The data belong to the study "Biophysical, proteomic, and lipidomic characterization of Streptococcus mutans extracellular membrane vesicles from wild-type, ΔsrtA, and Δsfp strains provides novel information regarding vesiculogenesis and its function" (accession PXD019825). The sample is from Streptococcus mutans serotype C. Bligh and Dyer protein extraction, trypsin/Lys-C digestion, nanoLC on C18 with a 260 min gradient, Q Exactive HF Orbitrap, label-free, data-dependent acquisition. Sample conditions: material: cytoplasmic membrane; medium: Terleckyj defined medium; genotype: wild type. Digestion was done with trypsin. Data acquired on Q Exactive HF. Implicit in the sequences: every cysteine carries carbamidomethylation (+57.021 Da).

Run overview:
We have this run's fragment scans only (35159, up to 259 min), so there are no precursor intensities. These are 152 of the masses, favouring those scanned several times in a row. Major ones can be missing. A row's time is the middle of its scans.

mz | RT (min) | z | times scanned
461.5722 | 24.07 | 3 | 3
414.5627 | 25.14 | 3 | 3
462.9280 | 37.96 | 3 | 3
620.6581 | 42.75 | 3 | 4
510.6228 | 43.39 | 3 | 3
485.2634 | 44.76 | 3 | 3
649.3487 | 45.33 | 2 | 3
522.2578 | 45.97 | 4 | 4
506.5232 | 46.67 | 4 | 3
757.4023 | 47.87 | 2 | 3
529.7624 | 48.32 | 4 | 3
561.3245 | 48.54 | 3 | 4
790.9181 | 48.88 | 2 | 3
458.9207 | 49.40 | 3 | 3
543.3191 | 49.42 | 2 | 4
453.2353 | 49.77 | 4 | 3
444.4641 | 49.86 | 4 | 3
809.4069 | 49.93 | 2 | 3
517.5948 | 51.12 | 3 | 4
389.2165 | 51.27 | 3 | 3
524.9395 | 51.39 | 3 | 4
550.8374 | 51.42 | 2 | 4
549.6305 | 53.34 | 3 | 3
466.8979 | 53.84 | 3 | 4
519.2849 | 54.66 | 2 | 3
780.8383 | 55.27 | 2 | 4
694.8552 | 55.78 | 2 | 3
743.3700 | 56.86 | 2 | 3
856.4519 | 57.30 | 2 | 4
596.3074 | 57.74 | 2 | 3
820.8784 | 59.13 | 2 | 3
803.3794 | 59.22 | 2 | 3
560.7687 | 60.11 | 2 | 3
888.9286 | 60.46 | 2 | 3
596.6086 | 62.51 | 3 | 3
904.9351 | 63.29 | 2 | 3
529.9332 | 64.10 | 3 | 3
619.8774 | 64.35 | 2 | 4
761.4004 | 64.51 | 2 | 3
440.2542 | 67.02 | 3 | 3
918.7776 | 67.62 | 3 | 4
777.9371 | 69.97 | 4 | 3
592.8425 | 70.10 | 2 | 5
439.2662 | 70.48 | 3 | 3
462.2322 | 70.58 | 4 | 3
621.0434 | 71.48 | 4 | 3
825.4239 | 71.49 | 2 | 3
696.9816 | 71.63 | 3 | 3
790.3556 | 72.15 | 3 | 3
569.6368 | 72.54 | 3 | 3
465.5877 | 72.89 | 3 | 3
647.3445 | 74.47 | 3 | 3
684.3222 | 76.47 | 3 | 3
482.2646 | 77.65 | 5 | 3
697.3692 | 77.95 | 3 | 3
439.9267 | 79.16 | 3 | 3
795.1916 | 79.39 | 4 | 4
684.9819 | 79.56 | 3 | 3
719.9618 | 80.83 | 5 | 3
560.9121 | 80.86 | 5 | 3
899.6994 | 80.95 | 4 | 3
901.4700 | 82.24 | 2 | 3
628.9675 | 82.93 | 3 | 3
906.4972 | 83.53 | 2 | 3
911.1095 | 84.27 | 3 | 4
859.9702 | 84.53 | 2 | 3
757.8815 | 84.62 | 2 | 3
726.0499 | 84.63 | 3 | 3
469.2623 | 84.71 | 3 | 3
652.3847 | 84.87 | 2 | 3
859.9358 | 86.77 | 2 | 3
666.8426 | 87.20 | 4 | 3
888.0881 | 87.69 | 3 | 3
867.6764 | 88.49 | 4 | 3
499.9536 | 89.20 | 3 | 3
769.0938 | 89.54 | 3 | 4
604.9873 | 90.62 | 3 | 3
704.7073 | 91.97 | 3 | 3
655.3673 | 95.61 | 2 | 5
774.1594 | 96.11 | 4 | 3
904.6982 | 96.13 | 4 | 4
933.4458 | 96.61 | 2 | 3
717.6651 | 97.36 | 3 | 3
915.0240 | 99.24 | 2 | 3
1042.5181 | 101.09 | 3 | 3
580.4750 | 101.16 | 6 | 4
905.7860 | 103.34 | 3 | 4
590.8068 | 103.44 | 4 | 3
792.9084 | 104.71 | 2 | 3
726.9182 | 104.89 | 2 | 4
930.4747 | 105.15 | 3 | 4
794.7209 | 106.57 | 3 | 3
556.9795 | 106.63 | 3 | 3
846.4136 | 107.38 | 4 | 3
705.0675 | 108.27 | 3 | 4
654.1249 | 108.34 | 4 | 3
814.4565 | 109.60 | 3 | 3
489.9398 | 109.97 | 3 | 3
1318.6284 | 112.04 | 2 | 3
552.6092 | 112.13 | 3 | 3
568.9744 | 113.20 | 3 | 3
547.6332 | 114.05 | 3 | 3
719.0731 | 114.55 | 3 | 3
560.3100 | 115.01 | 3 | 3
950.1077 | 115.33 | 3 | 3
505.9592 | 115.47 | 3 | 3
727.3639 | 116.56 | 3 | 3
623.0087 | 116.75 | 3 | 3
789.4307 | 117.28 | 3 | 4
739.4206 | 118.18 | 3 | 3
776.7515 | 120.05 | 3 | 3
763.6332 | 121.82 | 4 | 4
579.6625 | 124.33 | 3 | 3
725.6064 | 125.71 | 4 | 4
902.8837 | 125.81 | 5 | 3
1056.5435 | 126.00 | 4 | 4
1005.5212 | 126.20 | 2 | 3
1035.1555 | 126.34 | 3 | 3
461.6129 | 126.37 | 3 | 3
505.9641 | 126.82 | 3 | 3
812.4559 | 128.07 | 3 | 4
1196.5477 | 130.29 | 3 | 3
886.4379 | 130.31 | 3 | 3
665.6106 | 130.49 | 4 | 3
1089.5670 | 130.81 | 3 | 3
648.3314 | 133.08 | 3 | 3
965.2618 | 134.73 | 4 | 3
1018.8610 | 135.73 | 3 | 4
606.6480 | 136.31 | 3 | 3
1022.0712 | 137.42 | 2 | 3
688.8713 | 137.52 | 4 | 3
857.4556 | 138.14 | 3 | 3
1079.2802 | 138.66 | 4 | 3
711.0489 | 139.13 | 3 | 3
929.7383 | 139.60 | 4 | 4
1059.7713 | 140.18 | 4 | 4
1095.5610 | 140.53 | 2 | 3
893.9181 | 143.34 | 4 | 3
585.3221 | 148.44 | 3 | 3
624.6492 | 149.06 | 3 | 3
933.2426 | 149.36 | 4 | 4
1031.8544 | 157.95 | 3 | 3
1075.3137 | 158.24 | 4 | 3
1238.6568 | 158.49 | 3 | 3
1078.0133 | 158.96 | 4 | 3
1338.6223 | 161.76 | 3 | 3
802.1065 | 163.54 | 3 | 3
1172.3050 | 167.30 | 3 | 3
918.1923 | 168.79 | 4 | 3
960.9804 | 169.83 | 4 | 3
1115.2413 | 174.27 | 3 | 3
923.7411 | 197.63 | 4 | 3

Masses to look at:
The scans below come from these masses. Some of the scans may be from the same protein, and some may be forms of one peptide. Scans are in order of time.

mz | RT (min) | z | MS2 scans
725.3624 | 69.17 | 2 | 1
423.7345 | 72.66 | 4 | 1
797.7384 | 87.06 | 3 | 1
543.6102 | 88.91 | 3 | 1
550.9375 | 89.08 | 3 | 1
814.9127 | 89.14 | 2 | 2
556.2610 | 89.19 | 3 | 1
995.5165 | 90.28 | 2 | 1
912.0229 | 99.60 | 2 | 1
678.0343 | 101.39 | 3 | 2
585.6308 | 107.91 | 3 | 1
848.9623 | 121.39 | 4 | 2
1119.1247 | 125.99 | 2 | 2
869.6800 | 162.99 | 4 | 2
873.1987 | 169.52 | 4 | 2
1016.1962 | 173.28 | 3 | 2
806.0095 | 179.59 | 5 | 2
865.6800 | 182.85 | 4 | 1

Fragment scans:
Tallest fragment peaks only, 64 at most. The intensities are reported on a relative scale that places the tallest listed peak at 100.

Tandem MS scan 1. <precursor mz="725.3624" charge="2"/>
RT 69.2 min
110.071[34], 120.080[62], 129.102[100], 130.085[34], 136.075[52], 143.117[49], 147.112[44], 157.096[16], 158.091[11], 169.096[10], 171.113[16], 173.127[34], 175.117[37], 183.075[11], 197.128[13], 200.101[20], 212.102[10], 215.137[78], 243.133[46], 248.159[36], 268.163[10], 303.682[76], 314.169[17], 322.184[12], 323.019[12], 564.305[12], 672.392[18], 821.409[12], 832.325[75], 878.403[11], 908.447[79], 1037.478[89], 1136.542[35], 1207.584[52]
Call: ELAVQ[+0.9840]SQEELFR
Certainty: very strong
Peak labels:
120.080: imm F
143.117: AV-CO internal
158.091: y1-NH3
171.113: AV internal
175.117: y1
215.137: a2
243.133: b2
314.169: b3
322.184: y2
564.305: y4
821.409: y6
908.447: y7
1037.478: y8
1136.542: y9
1207.584: y10

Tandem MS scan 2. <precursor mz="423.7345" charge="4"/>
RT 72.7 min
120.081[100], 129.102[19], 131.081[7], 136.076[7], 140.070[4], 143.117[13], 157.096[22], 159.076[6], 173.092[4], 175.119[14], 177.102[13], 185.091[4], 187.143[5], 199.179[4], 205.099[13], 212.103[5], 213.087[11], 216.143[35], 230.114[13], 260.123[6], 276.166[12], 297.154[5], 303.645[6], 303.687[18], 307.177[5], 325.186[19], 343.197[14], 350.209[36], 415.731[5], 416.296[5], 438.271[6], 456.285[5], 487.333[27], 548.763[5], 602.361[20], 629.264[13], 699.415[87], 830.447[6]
Call: QTLLFSATMPDAIKR
Certainty: very strong
Peak labels:
120.081: imm F
131.081: SA-CO internal
159.076: SA internal
173.092: AT internal
175.119: y1
212.103: b2-H2O
213.087: b2-NH3
230.114: b2
260.123: SAT internal
325.186: b3-H2O
343.197: b3
350.209: y6++
415.731: y7++
416.296: y3
438.271: b4-H2O
456.285: b4
487.333: y4
602.361: y5
699.415: y6
830.447: y7

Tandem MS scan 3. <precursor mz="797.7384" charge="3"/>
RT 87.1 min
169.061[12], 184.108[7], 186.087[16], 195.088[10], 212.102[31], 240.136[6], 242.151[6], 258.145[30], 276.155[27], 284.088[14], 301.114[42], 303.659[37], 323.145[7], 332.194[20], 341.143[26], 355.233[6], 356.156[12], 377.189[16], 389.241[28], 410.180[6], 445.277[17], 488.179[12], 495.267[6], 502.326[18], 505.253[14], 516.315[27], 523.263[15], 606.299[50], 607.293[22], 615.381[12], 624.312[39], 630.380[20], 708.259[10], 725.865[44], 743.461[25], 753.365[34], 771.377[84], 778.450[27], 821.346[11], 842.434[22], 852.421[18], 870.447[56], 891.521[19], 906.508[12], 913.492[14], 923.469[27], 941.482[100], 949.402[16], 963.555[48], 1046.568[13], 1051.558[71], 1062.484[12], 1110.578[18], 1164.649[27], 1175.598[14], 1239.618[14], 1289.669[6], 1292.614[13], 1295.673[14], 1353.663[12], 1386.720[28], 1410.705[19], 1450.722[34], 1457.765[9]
Call: HGQSITFVAPNEM[+15.9949]GYLQIIEK
Certainty: very strong
Peak labels:
184.108: PN-CO internal
195.088: b2
212.102: PN internal
242.151: LQ internal
258.145: y2-H2O
276.155: y2
303.659: b6-H2O++
323.145: b3
341.143: PNE internal
355.233: LQI internal
377.189: b7-H2O++
389.241: y3
410.180: b4
488.179: PNEM[+15.9949] internal
495.267: a5
502.326: y4
505.253: b5-H2O
523.263: b5
606.299: b6-H2O
607.293: b6-NH3
624.312: b6
630.380: y5
725.865: y12++
743.461: y6
753.365: b7-H2O
771.377: b7
852.421: b8-H2O
870.447: b8
913.492: a9
923.469: b9-H2O
941.482: b9
963.555: y8
1110.578: y9
1239.618: y10
1289.669: y11-CH4SO
1353.663: y11
1386.720: y12-CH4SO
1450.722: y12
1457.765: y13-CH4SO
Apparently also in the isolation window: GQDMICIYVAIGQK (2+), giving b2 186.087, b3 301.114, y3 332.194, y4 445.277, y5 516.315, y6 615.381, y7 778.450, y9 1051.558, y10 1164.649, y12 1410.705

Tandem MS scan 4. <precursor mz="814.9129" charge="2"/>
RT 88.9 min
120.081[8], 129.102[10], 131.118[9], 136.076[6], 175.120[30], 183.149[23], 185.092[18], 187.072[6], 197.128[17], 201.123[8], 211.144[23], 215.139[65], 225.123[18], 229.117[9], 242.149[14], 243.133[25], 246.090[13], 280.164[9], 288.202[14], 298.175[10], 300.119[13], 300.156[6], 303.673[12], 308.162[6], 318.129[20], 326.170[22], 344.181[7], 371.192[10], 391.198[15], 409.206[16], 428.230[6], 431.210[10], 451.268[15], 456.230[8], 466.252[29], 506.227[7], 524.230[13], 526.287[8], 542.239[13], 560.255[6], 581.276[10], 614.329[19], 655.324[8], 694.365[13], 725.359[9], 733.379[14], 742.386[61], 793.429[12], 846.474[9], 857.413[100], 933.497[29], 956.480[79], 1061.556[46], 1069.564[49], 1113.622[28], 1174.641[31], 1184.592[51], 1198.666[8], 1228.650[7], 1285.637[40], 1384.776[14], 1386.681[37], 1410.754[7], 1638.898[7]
Call: ELTTDLVDQYYIR
Certainty: very strong
Peak labels:
136.076: imm Y
175.120: y1
201.123: DL-CO internal
215.139: a2
225.123: b2-H2O
229.117: DL internal
243.133: b2
288.202: y2
300.119: TTD-H2O internal
318.129: TTD internal
326.170: b3-H2O
344.181: b3
431.210: LTTD internal
451.268: y3
506.227: VDQY internal
542.239: b5-H2O
560.255: b5
614.329: y4
655.324: b6-H2O
725.359: y5-NH3
742.386: y5
857.413: y6
956.480: y7
1069.564: y8
1184.592: y9
1285.637: y10
1386.681: y11
Apparently also in the isolation window: MNPLIQSLTESQLR (2+), giving b2 246.090, y6 733.379, y8 933.497, y9 1061.556, y10 1174.641, y12 1384.776

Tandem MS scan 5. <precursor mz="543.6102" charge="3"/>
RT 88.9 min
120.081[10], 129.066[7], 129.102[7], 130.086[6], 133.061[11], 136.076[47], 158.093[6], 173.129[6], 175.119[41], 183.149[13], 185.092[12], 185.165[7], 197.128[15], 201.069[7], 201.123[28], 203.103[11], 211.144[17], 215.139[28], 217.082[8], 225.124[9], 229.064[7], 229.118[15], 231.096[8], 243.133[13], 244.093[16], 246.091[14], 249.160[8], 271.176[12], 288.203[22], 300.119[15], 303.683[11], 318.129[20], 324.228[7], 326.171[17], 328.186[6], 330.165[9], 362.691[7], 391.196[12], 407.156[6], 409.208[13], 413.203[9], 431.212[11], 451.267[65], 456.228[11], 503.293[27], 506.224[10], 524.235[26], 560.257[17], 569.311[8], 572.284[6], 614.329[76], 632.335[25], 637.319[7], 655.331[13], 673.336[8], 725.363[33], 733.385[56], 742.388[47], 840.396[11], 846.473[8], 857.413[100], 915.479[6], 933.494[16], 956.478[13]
The same neutral mass as scan 4, at another charge and at about the same time. Recurring here: scan 4's b5, y1, y2, y3, y4, y5, y6 and y7.
Call: ELTTDLVDQYYIR
Certainty: very strong
Peak labels:
136.076: imm Y
158.093: y1-NH3
175.119: y1
185.092: TT-H2O internal
201.123: DL-CO internal
203.103: TT internal
215.139: a2
217.082: TD internal
225.124: b2-H2O
229.118: DL internal
243.133: b2
244.093: DQ internal
271.176: y2-NH3
288.203: y2
300.119: TTD-H2O internal
318.129: TTD internal
326.171: b3-H2O
328.186: DLV internal
330.165: TDL internal
407.156: DQY internal
431.212: LTTD internal
451.267: y3
506.224: VDQY internal
560.257: b5
614.329: y4
655.331: b6-H2O
673.336: b6
725.363: y5-NH3
742.388: y5
840.396: y6-NH3
857.413: y6
956.478: y7
Apparently also in the isolation window: MNPLIQSLTESQLR (3+), giving b2 246.091, b4 456.228, y4 503.293, b5 569.311, y5 632.335, y6 733.385, y8 933.494

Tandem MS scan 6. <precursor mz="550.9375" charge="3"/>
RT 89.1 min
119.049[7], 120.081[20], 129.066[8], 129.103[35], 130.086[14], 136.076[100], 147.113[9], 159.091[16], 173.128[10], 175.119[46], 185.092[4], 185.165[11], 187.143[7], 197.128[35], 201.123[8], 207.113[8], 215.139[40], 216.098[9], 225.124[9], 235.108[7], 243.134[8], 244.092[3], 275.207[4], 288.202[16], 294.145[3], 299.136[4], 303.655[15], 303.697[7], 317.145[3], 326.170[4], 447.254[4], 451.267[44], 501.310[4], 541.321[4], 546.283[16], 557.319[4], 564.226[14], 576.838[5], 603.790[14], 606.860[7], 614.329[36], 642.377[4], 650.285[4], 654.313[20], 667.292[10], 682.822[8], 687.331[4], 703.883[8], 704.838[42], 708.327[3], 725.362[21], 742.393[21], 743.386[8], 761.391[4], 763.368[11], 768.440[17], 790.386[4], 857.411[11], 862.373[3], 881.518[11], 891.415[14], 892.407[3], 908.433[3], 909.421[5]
Compared with scan 4, this peptide measures about 21.98 Da heavier. The peaks in common include scan 4's b2, y1, y2, y3, y4 and y5.
Call: ELTTDLVDQYYIR + a sodium ion in place of a proton (+21.982 Da) (site open)
Certainty: strong
Peak labels:
136.076: imm Y
175.119: y1
215.139: a2
225.124: b2-H2O
243.134: b2
288.202: y2
326.170: b3-H2O
451.267: y3
546.283: y8++
603.790: y9++
614.329: y4
654.313: y10++
704.838: y11++
725.362: y5-NH3
742.393: y5
761.391: y12++
862.373: y6-NH3
891.415: b8-H2O
909.421: b8

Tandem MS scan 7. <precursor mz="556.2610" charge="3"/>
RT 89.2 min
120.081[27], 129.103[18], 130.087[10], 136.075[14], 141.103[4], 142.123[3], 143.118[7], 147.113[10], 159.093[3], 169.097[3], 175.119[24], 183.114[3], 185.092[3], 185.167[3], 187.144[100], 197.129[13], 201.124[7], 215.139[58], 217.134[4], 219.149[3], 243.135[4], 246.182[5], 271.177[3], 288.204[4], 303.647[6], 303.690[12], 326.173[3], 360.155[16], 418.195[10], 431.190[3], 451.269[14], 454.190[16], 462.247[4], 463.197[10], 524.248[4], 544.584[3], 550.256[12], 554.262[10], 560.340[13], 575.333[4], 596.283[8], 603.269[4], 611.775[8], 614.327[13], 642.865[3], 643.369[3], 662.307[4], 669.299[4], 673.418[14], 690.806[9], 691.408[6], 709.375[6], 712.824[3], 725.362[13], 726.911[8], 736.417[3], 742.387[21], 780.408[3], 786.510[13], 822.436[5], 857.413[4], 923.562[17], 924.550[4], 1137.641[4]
Compared with scan 4, the neutral mass is about 37.95 Da heavier. Shared peaks include scan 4's b2, y1, y2, y3, y4 and y5.
Call: ELTTDLVDQYYIR, carrying a potassium ion in place of a proton (+37.956 Da) at an undetermined site
Certainty: strong
Peak labels:
136.075: imm Y
175.119: y1
215.139: a2
243.135: b2
271.177: y2-NH3
288.204: y2
326.173: b3-H2O
451.269: y3
550.256: parent-H2O+++
554.262: y8++
603.269: y9-NH3++
611.775: y9++
614.327: y4
662.307: y10++
712.824: y11++
725.362: y5-NH3
742.387: y5

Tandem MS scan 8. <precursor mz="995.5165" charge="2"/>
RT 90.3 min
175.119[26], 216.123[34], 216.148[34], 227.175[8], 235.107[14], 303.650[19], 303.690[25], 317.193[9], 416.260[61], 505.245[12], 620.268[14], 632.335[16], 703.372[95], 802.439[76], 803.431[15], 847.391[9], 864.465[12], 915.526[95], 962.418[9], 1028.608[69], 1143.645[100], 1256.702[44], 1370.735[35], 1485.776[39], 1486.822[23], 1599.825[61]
Call: DFKNDNLDILVATDVAAR
Certainty: very strong
Peak labels:
175.119: y1
227.175: IL internal
235.107: a2
317.193: y3
416.260: y4
505.245: b4
620.268: b5
632.335: y6
703.372: y7
802.439: y8
847.391: b7
864.465: y16++
915.526: y9
962.418: b8
1028.608: y10
1143.645: y11
1256.702: y12
1485.776: y14
1599.825: y15

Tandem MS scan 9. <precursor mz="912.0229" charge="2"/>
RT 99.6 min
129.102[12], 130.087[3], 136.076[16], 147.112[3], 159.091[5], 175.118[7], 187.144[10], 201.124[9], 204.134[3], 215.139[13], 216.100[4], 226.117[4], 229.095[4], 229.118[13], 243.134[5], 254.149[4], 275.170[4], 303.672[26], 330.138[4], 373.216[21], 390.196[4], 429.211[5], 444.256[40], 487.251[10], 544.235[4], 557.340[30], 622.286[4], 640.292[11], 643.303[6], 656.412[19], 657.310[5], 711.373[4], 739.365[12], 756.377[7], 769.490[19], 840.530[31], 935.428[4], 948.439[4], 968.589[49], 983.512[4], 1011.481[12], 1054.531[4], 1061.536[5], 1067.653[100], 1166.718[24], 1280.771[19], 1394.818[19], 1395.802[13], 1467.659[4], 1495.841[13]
Call: IDVTNNVVQALVIAPTR
Certainty: very strong
Peak labels:
175.118: y1
201.124: a2
229.118: b2
330.138: TNN internal
373.216: y3
429.211: VTNN internal
444.256: y4
557.340: y5
640.292: b6-NH3
656.412: y6
657.310: b6
739.365: b7-NH3
756.377: b7
769.490: y7
840.530: y8
968.589: y9
983.512: b9
1067.653: y10
1166.718: y11
1280.771: y12
1394.818: y13
1495.841: y14

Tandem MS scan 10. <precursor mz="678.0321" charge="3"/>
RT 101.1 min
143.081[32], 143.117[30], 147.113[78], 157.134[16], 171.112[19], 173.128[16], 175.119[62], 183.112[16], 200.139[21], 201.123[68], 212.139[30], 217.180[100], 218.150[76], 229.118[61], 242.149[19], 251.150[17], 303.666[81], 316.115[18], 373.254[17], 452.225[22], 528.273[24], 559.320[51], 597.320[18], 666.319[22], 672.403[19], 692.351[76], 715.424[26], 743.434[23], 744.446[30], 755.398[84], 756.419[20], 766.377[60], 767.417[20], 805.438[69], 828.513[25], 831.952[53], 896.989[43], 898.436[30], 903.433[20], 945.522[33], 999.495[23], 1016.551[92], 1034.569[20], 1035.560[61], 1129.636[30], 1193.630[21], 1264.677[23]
Call: M[+15.9949]KFTELHLAEDILSAVAK
Certainty: strong
Peak labels:
147.113: y1
200.139: y2-H2O
201.123: y2-NH3
212.139: b2-CH4SO
218.150: y2
242.149: AVA internal
316.115: AED internal
452.225: b7++
666.319: b11++
766.377: b6
805.438: y15++
903.433: b7
945.522: y9
999.495: b8-NH3
1016.551: y10
1129.636: y11

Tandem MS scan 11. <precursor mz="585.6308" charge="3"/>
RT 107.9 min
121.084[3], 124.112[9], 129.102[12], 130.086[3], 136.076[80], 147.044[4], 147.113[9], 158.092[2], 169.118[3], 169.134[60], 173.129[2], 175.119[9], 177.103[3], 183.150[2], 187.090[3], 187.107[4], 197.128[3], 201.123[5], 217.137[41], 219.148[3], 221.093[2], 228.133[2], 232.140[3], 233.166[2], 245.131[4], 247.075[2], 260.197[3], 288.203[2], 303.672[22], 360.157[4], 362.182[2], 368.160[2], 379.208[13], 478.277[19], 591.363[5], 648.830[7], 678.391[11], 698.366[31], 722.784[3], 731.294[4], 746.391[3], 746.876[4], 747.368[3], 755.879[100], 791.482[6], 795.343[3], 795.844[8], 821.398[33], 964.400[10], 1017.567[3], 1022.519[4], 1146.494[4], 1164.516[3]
Call: LMDVEQPELSIVFGR + a sodium ion in place of a proton (+21.982 Da) (site open)
Certainty: strong
Peak labels:
158.092: y1-NH3
173.129: LS-CO internal
175.119: y1
201.123: LS internal
217.137: a2
232.140: y2
245.131: b2
247.075: MD internal
360.157: b3
362.182: y3-NH3
379.208: y3
478.277: y4
591.363: y5
648.830: y11++
678.391: y6
698.366: y12++
746.876: y13-H2O++
747.368: y13-NH3++
755.879: y13++
791.482: y7
821.398: y14++
964.400: b8
1017.567: y9
1164.516: b10

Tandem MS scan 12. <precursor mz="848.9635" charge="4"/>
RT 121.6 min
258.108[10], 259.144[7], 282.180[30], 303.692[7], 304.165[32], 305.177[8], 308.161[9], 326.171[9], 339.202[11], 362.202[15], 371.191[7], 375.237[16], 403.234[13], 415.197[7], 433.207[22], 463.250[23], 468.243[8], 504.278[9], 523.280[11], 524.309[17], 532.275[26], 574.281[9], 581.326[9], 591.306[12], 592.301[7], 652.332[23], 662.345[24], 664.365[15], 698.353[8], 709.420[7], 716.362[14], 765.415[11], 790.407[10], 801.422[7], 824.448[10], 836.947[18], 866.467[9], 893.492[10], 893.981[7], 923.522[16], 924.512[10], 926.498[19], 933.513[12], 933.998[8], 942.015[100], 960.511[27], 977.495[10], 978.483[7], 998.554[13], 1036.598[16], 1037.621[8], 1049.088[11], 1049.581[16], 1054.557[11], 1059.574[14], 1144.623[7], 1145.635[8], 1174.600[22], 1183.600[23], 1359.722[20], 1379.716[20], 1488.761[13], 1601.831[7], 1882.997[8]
Call: VGFVEPSPIQELTIPLALEGKDVIGQAQTGTGK
Certainty: very strong
Peak labels:
258.108: QE internal
282.180: PLA internal
304.165: b3
305.177: y3
308.161: VEP-H2O internal
326.171: VEP internal
339.202: PIQ internal
362.202: y4
371.191: IQE internal
375.237: a4
403.234: b4
433.207: GFVE internal
463.250: y5
468.243: PIQE internal
504.278: a5
524.309: PLALE internal
532.275: b5
574.281: y6-NH3
581.326: PIQEL internal
591.306: y6
652.332: PSPIQE internal
662.345: y7
698.353: b7-H2O
716.362: b7
790.407: y8
801.422: y16++
836.947: y17++
893.492: y18++
926.498: b9
933.513: y19-NH3++
942.015: y19++
960.511: y10
998.554: y20++
1049.088: y21++
1049.581: y21++ M+1
1054.557: b10
1059.574: y11
1174.600: y12
1183.600: b11
1359.722: y14
1379.716: b13-H2O
1488.761: y15
1601.831: y16
1882.997: y19

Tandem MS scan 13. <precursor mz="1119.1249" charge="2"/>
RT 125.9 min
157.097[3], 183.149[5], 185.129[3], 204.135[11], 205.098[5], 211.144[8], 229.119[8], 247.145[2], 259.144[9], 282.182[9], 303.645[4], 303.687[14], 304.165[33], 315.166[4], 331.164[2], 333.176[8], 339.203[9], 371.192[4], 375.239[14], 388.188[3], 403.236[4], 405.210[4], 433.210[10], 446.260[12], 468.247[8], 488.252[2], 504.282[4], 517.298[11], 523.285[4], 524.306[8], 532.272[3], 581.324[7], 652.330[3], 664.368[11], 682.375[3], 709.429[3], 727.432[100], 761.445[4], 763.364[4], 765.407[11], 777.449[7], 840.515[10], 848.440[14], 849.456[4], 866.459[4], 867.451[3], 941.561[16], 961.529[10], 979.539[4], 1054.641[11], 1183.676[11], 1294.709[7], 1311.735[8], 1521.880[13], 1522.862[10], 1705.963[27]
Relative to scan 12, this peptide measures about 1155.59 Da lighter. Recurring here: that scan's b3, b4 and b5. Shifted by that mass: that scan's y14 to 204.135 (y2 here), y15 to 333.176 (y3 here).
Call: VGFVEPSPIQELTIPLALEGK
Certainty: very strong
Peak labels:
157.097: b2
183.149: PI-CO internal
185.129: LA internal
204.135: y2
205.098: GF internal
211.144: PI internal
229.119: VE internal
247.145: FV internal
282.182: PLA internal
304.165: b3
315.166: y3-H2O
333.176: y3
339.203: PIQ internal
371.192: IQE internal
375.239: a4
403.236: b4
433.210: GFVE internal
446.260: y4
468.247: PIQE internal
504.282: a5
517.298: y5
523.285: PSPIQ internal
524.306: PLALE internal
532.272: b5
581.324: PIQEL internal
652.330: PSPIQE internal
682.375: PIQELT internal
709.429: y7-H2O
727.432: y7
761.445: y14++
840.515: y8
941.561: y9
1054.641: y10
1183.676: y11
1294.709: y12-NH3
1311.735: y12
1521.880: y14
1705.963: y16

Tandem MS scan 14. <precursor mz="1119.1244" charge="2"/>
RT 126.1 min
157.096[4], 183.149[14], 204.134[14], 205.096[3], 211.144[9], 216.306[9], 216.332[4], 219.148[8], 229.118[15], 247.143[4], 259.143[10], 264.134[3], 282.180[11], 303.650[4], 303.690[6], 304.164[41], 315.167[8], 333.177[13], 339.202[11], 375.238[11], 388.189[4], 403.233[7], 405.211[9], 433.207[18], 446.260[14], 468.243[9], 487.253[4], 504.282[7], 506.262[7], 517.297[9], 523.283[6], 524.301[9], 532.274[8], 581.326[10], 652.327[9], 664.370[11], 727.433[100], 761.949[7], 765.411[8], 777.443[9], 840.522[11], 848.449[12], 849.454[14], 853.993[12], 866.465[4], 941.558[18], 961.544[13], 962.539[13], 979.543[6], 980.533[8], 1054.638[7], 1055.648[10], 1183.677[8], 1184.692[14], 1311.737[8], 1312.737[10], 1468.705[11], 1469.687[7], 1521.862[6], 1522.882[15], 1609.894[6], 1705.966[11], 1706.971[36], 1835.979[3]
The same precursor as scan 13 and at about the same time. Shared peaks include scan 13's y7, y8, y9, y10, y11, y12, y14 and y16.
Call: VGFVEPSPIQELTIPLALEGK
Certainty: very strong
Peak labels:
157.096: b2
204.134: y2
282.180: PLA internal
304.164: b3
315.167: y3-H2O
333.177: y3
339.202: PIQ internal
375.238: a4
403.233: b4
433.207: GFVE internal
446.260: y4
468.243: PIQE internal
504.282: a5
517.297: y5
523.283: PSPIQ internal
532.274: b5
581.326: PIQEL internal
652.327: PSPIQE internal
727.433: y7
840.522: y8
941.558: y9
1054.638: y10
1183.677: y11
1311.737: y12
1312.737: y12 M+1
1521.862: y14
1705.966: y16

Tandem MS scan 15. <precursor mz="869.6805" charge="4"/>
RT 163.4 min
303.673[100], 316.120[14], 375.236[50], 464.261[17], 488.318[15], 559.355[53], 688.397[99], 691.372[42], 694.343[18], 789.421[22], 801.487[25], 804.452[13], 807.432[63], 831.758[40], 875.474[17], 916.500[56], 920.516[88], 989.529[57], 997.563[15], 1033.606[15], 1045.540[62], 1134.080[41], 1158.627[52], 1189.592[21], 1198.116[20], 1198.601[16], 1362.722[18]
Call: LNHVETLILDEADEM[+15.9949]LNM[+15.9949]GFLEDIEAIISR
Certainty: strong
Peak labels:
375.236: y3
464.261: b4
488.318: y4
559.355: y5
688.397: y6
694.343: b6
789.421: b7-H2O
801.487: y7
807.432: b7
916.500: y8
920.516: b8
1033.606: b9
1045.540: y9
1158.627: y10
1362.722: y12

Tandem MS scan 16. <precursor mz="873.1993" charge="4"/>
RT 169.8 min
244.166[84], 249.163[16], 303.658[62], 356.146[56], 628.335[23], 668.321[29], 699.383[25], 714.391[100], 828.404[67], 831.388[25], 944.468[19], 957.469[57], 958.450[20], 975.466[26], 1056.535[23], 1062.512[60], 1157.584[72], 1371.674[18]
Call: DAEKLAAEFSPEELAQYILTLTVQDPEMLPK
Certainty: strong
Peak labels:
244.166: y2
356.146: PEE internal
628.335: b6
668.321: PEELAQ internal
714.391: y6
828.404: b8
957.469: y8
958.450: b9-NH3
975.466: b9
1056.535: y9
1062.512: b10
1157.584: y10

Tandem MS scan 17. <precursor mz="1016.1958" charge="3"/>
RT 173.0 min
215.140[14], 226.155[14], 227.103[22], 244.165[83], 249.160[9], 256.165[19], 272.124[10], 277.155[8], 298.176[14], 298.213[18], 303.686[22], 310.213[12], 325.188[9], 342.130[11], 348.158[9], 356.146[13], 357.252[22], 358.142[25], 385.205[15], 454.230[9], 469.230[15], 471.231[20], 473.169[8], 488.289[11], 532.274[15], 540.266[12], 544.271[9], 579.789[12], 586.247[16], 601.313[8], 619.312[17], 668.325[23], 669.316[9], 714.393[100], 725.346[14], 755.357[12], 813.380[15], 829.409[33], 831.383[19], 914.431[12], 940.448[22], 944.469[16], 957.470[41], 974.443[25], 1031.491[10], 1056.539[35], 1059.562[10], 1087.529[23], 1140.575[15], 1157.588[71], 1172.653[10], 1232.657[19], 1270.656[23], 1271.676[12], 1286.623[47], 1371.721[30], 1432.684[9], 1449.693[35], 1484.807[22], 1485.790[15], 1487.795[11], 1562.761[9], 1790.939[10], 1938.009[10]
Against scan 16, this peptide measures about 443.20 Da lighter. Recurring here: scan 16's y2, y6, y8, y9 and y10. Moved by the same mass: that scan's b8 to 385.205 (b4 here), b9 to 532.274 (b5 here), b10 to 619.312 (b6 here).
Call: LAAEFSPEELAQYILTLTVQDPEMLPK
Certainty: very strong
Peak labels:
215.140: LT internal
226.155: y2-H2O
227.103: PE internal
244.165: y2
249.160: YI-CO internal
256.165: b3
272.124: AAE internal
277.155: YI internal
342.130: DPE internal
348.158: AEF internal
356.146: PEE internal
357.252: y3
358.142: PEM internal
385.205: b4
469.230: PEEL internal
473.169: DPEM internal
488.289: y4
532.274: b5
540.266: PEELA internal
619.312: b6
668.325: PEELAQ internal
714.393: y6
829.409: y7
940.448: y8-NH3
957.470: y8
974.443: b9
1056.539: y9
1087.529: b10
1140.575: b11-H2O
1157.588: y10
1270.656: y11
1286.623: b12
1371.721: y12
1432.684: b13-NH3
1449.693: b13
1484.807: y13
1562.761: b14

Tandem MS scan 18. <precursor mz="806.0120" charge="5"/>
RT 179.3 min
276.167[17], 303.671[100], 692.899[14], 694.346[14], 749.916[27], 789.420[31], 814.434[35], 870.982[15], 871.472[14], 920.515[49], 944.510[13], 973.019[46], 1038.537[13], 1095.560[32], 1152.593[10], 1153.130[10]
Call: LNHVETLILDEADEMLNMGFLEDIEAIISRVPETR
Certainty: strong
Peak labels:
276.167: y2
694.346: b6
749.916: y13++
789.420: b7-H2O
814.434: y14++
870.982: y15++
920.515: b8
944.510: y16++
973.019: y17++
1038.537: y18++
1095.560: y19++

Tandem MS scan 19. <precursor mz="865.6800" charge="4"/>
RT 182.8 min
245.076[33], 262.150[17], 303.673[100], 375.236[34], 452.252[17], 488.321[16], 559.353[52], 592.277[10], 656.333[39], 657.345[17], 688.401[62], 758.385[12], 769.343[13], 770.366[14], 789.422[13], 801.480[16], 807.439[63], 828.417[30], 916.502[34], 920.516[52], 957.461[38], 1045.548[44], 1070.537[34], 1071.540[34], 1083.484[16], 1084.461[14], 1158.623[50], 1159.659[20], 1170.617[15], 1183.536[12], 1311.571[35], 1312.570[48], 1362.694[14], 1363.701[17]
Call: LNHVETLILDEADEM[+15.9949]LNMGFLEDIEAIISR
Certainty: weak
Lower-ranked matches: LNHVETLILDEADEMLNM[+15.9949]GFLEDIEAIISR (weak)
The doubt is over which residue is modified.
Peak labels under the best match:
245.076: DE internal
262.150: y2
375.236: y3
452.252: b8-NH3++
488.321: y4
559.353: y5
688.401: y6
789.422: b7-H2O
801.480: y7
807.439: b7
916.502: y8
920.516: b8
1045.548: y9
1158.623: y10

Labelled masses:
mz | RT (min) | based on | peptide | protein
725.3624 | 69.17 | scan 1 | ELAVQ[+0.9840]SQEELFR | cshA
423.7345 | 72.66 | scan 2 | QTLLFSATMPDAIKR | cshA
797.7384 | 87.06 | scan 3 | HGQSITFVAPNEM[+15.9949]GYLQIIEK | cshA
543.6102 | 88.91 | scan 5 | ELTTDLVDQYYIR | cshA
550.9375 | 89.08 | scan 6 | ELTTDLVDQYYIR with a sodium ion in place of a proton (+21.982 Da) (unlocalised) | cshA
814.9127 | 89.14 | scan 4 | ELTTDLVDQYYIR | cshA
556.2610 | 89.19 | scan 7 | ELTTDLVDQYYIR plus a potassium ion in place of a proton (+37.956 Da), site not determined | cshA
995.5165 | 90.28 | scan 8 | DFKNDNLDILVATDVAAR | cshA
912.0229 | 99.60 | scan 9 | IDVTNNVVQALVIAPTR | cshA
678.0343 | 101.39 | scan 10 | M[+15.9949]KFTELHLAEDILSAVAK | cshA
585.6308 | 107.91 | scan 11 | LMDVEQPELSIVFGR with a sodium ion in place of a proton (+21.982 Da) (unlocalised) | cshA
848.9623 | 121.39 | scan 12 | VGFVEPSPIQELTIPLALEGKDVIGQAQTGTGK | cshA
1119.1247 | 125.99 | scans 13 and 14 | VGFVEPSPIQELTIPLALEGK | cshA
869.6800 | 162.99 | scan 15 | LNHVETLILDEADEM[+15.9949]LNM[+15.9949]GFLEDIEAIISR | cshA
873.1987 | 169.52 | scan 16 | DAEKLAAEFSPEELAQYILTLTVQDPEMLPK | cshA
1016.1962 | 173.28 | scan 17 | LAAEFSPEELAQYILTLTVQDPEMLPK | cshA
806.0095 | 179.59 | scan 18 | LNHVETLILDEADEMLNMGFLEDIEAIISRVPETR | cshA
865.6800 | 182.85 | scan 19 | LNHVETLILDEADEM[+15.9949]LNMGFLEDIEAIISR (site uncertain) | cshA

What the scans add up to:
- Scans 1, 2, 3, 4, 5, 6, 7, 8, 9, 10, 11, 12, 13, 14, 15, 16, 17, 18 and 19: 14 peptides of DEAD-box ATP-dependent RNA helicase CshA (cshA, A0AAX1K0W5). These scans cover residues 1-51, 63-91, 141-190, 208-220, 233-247, 284-301, 336-356 and 404-434 of its 517 residues.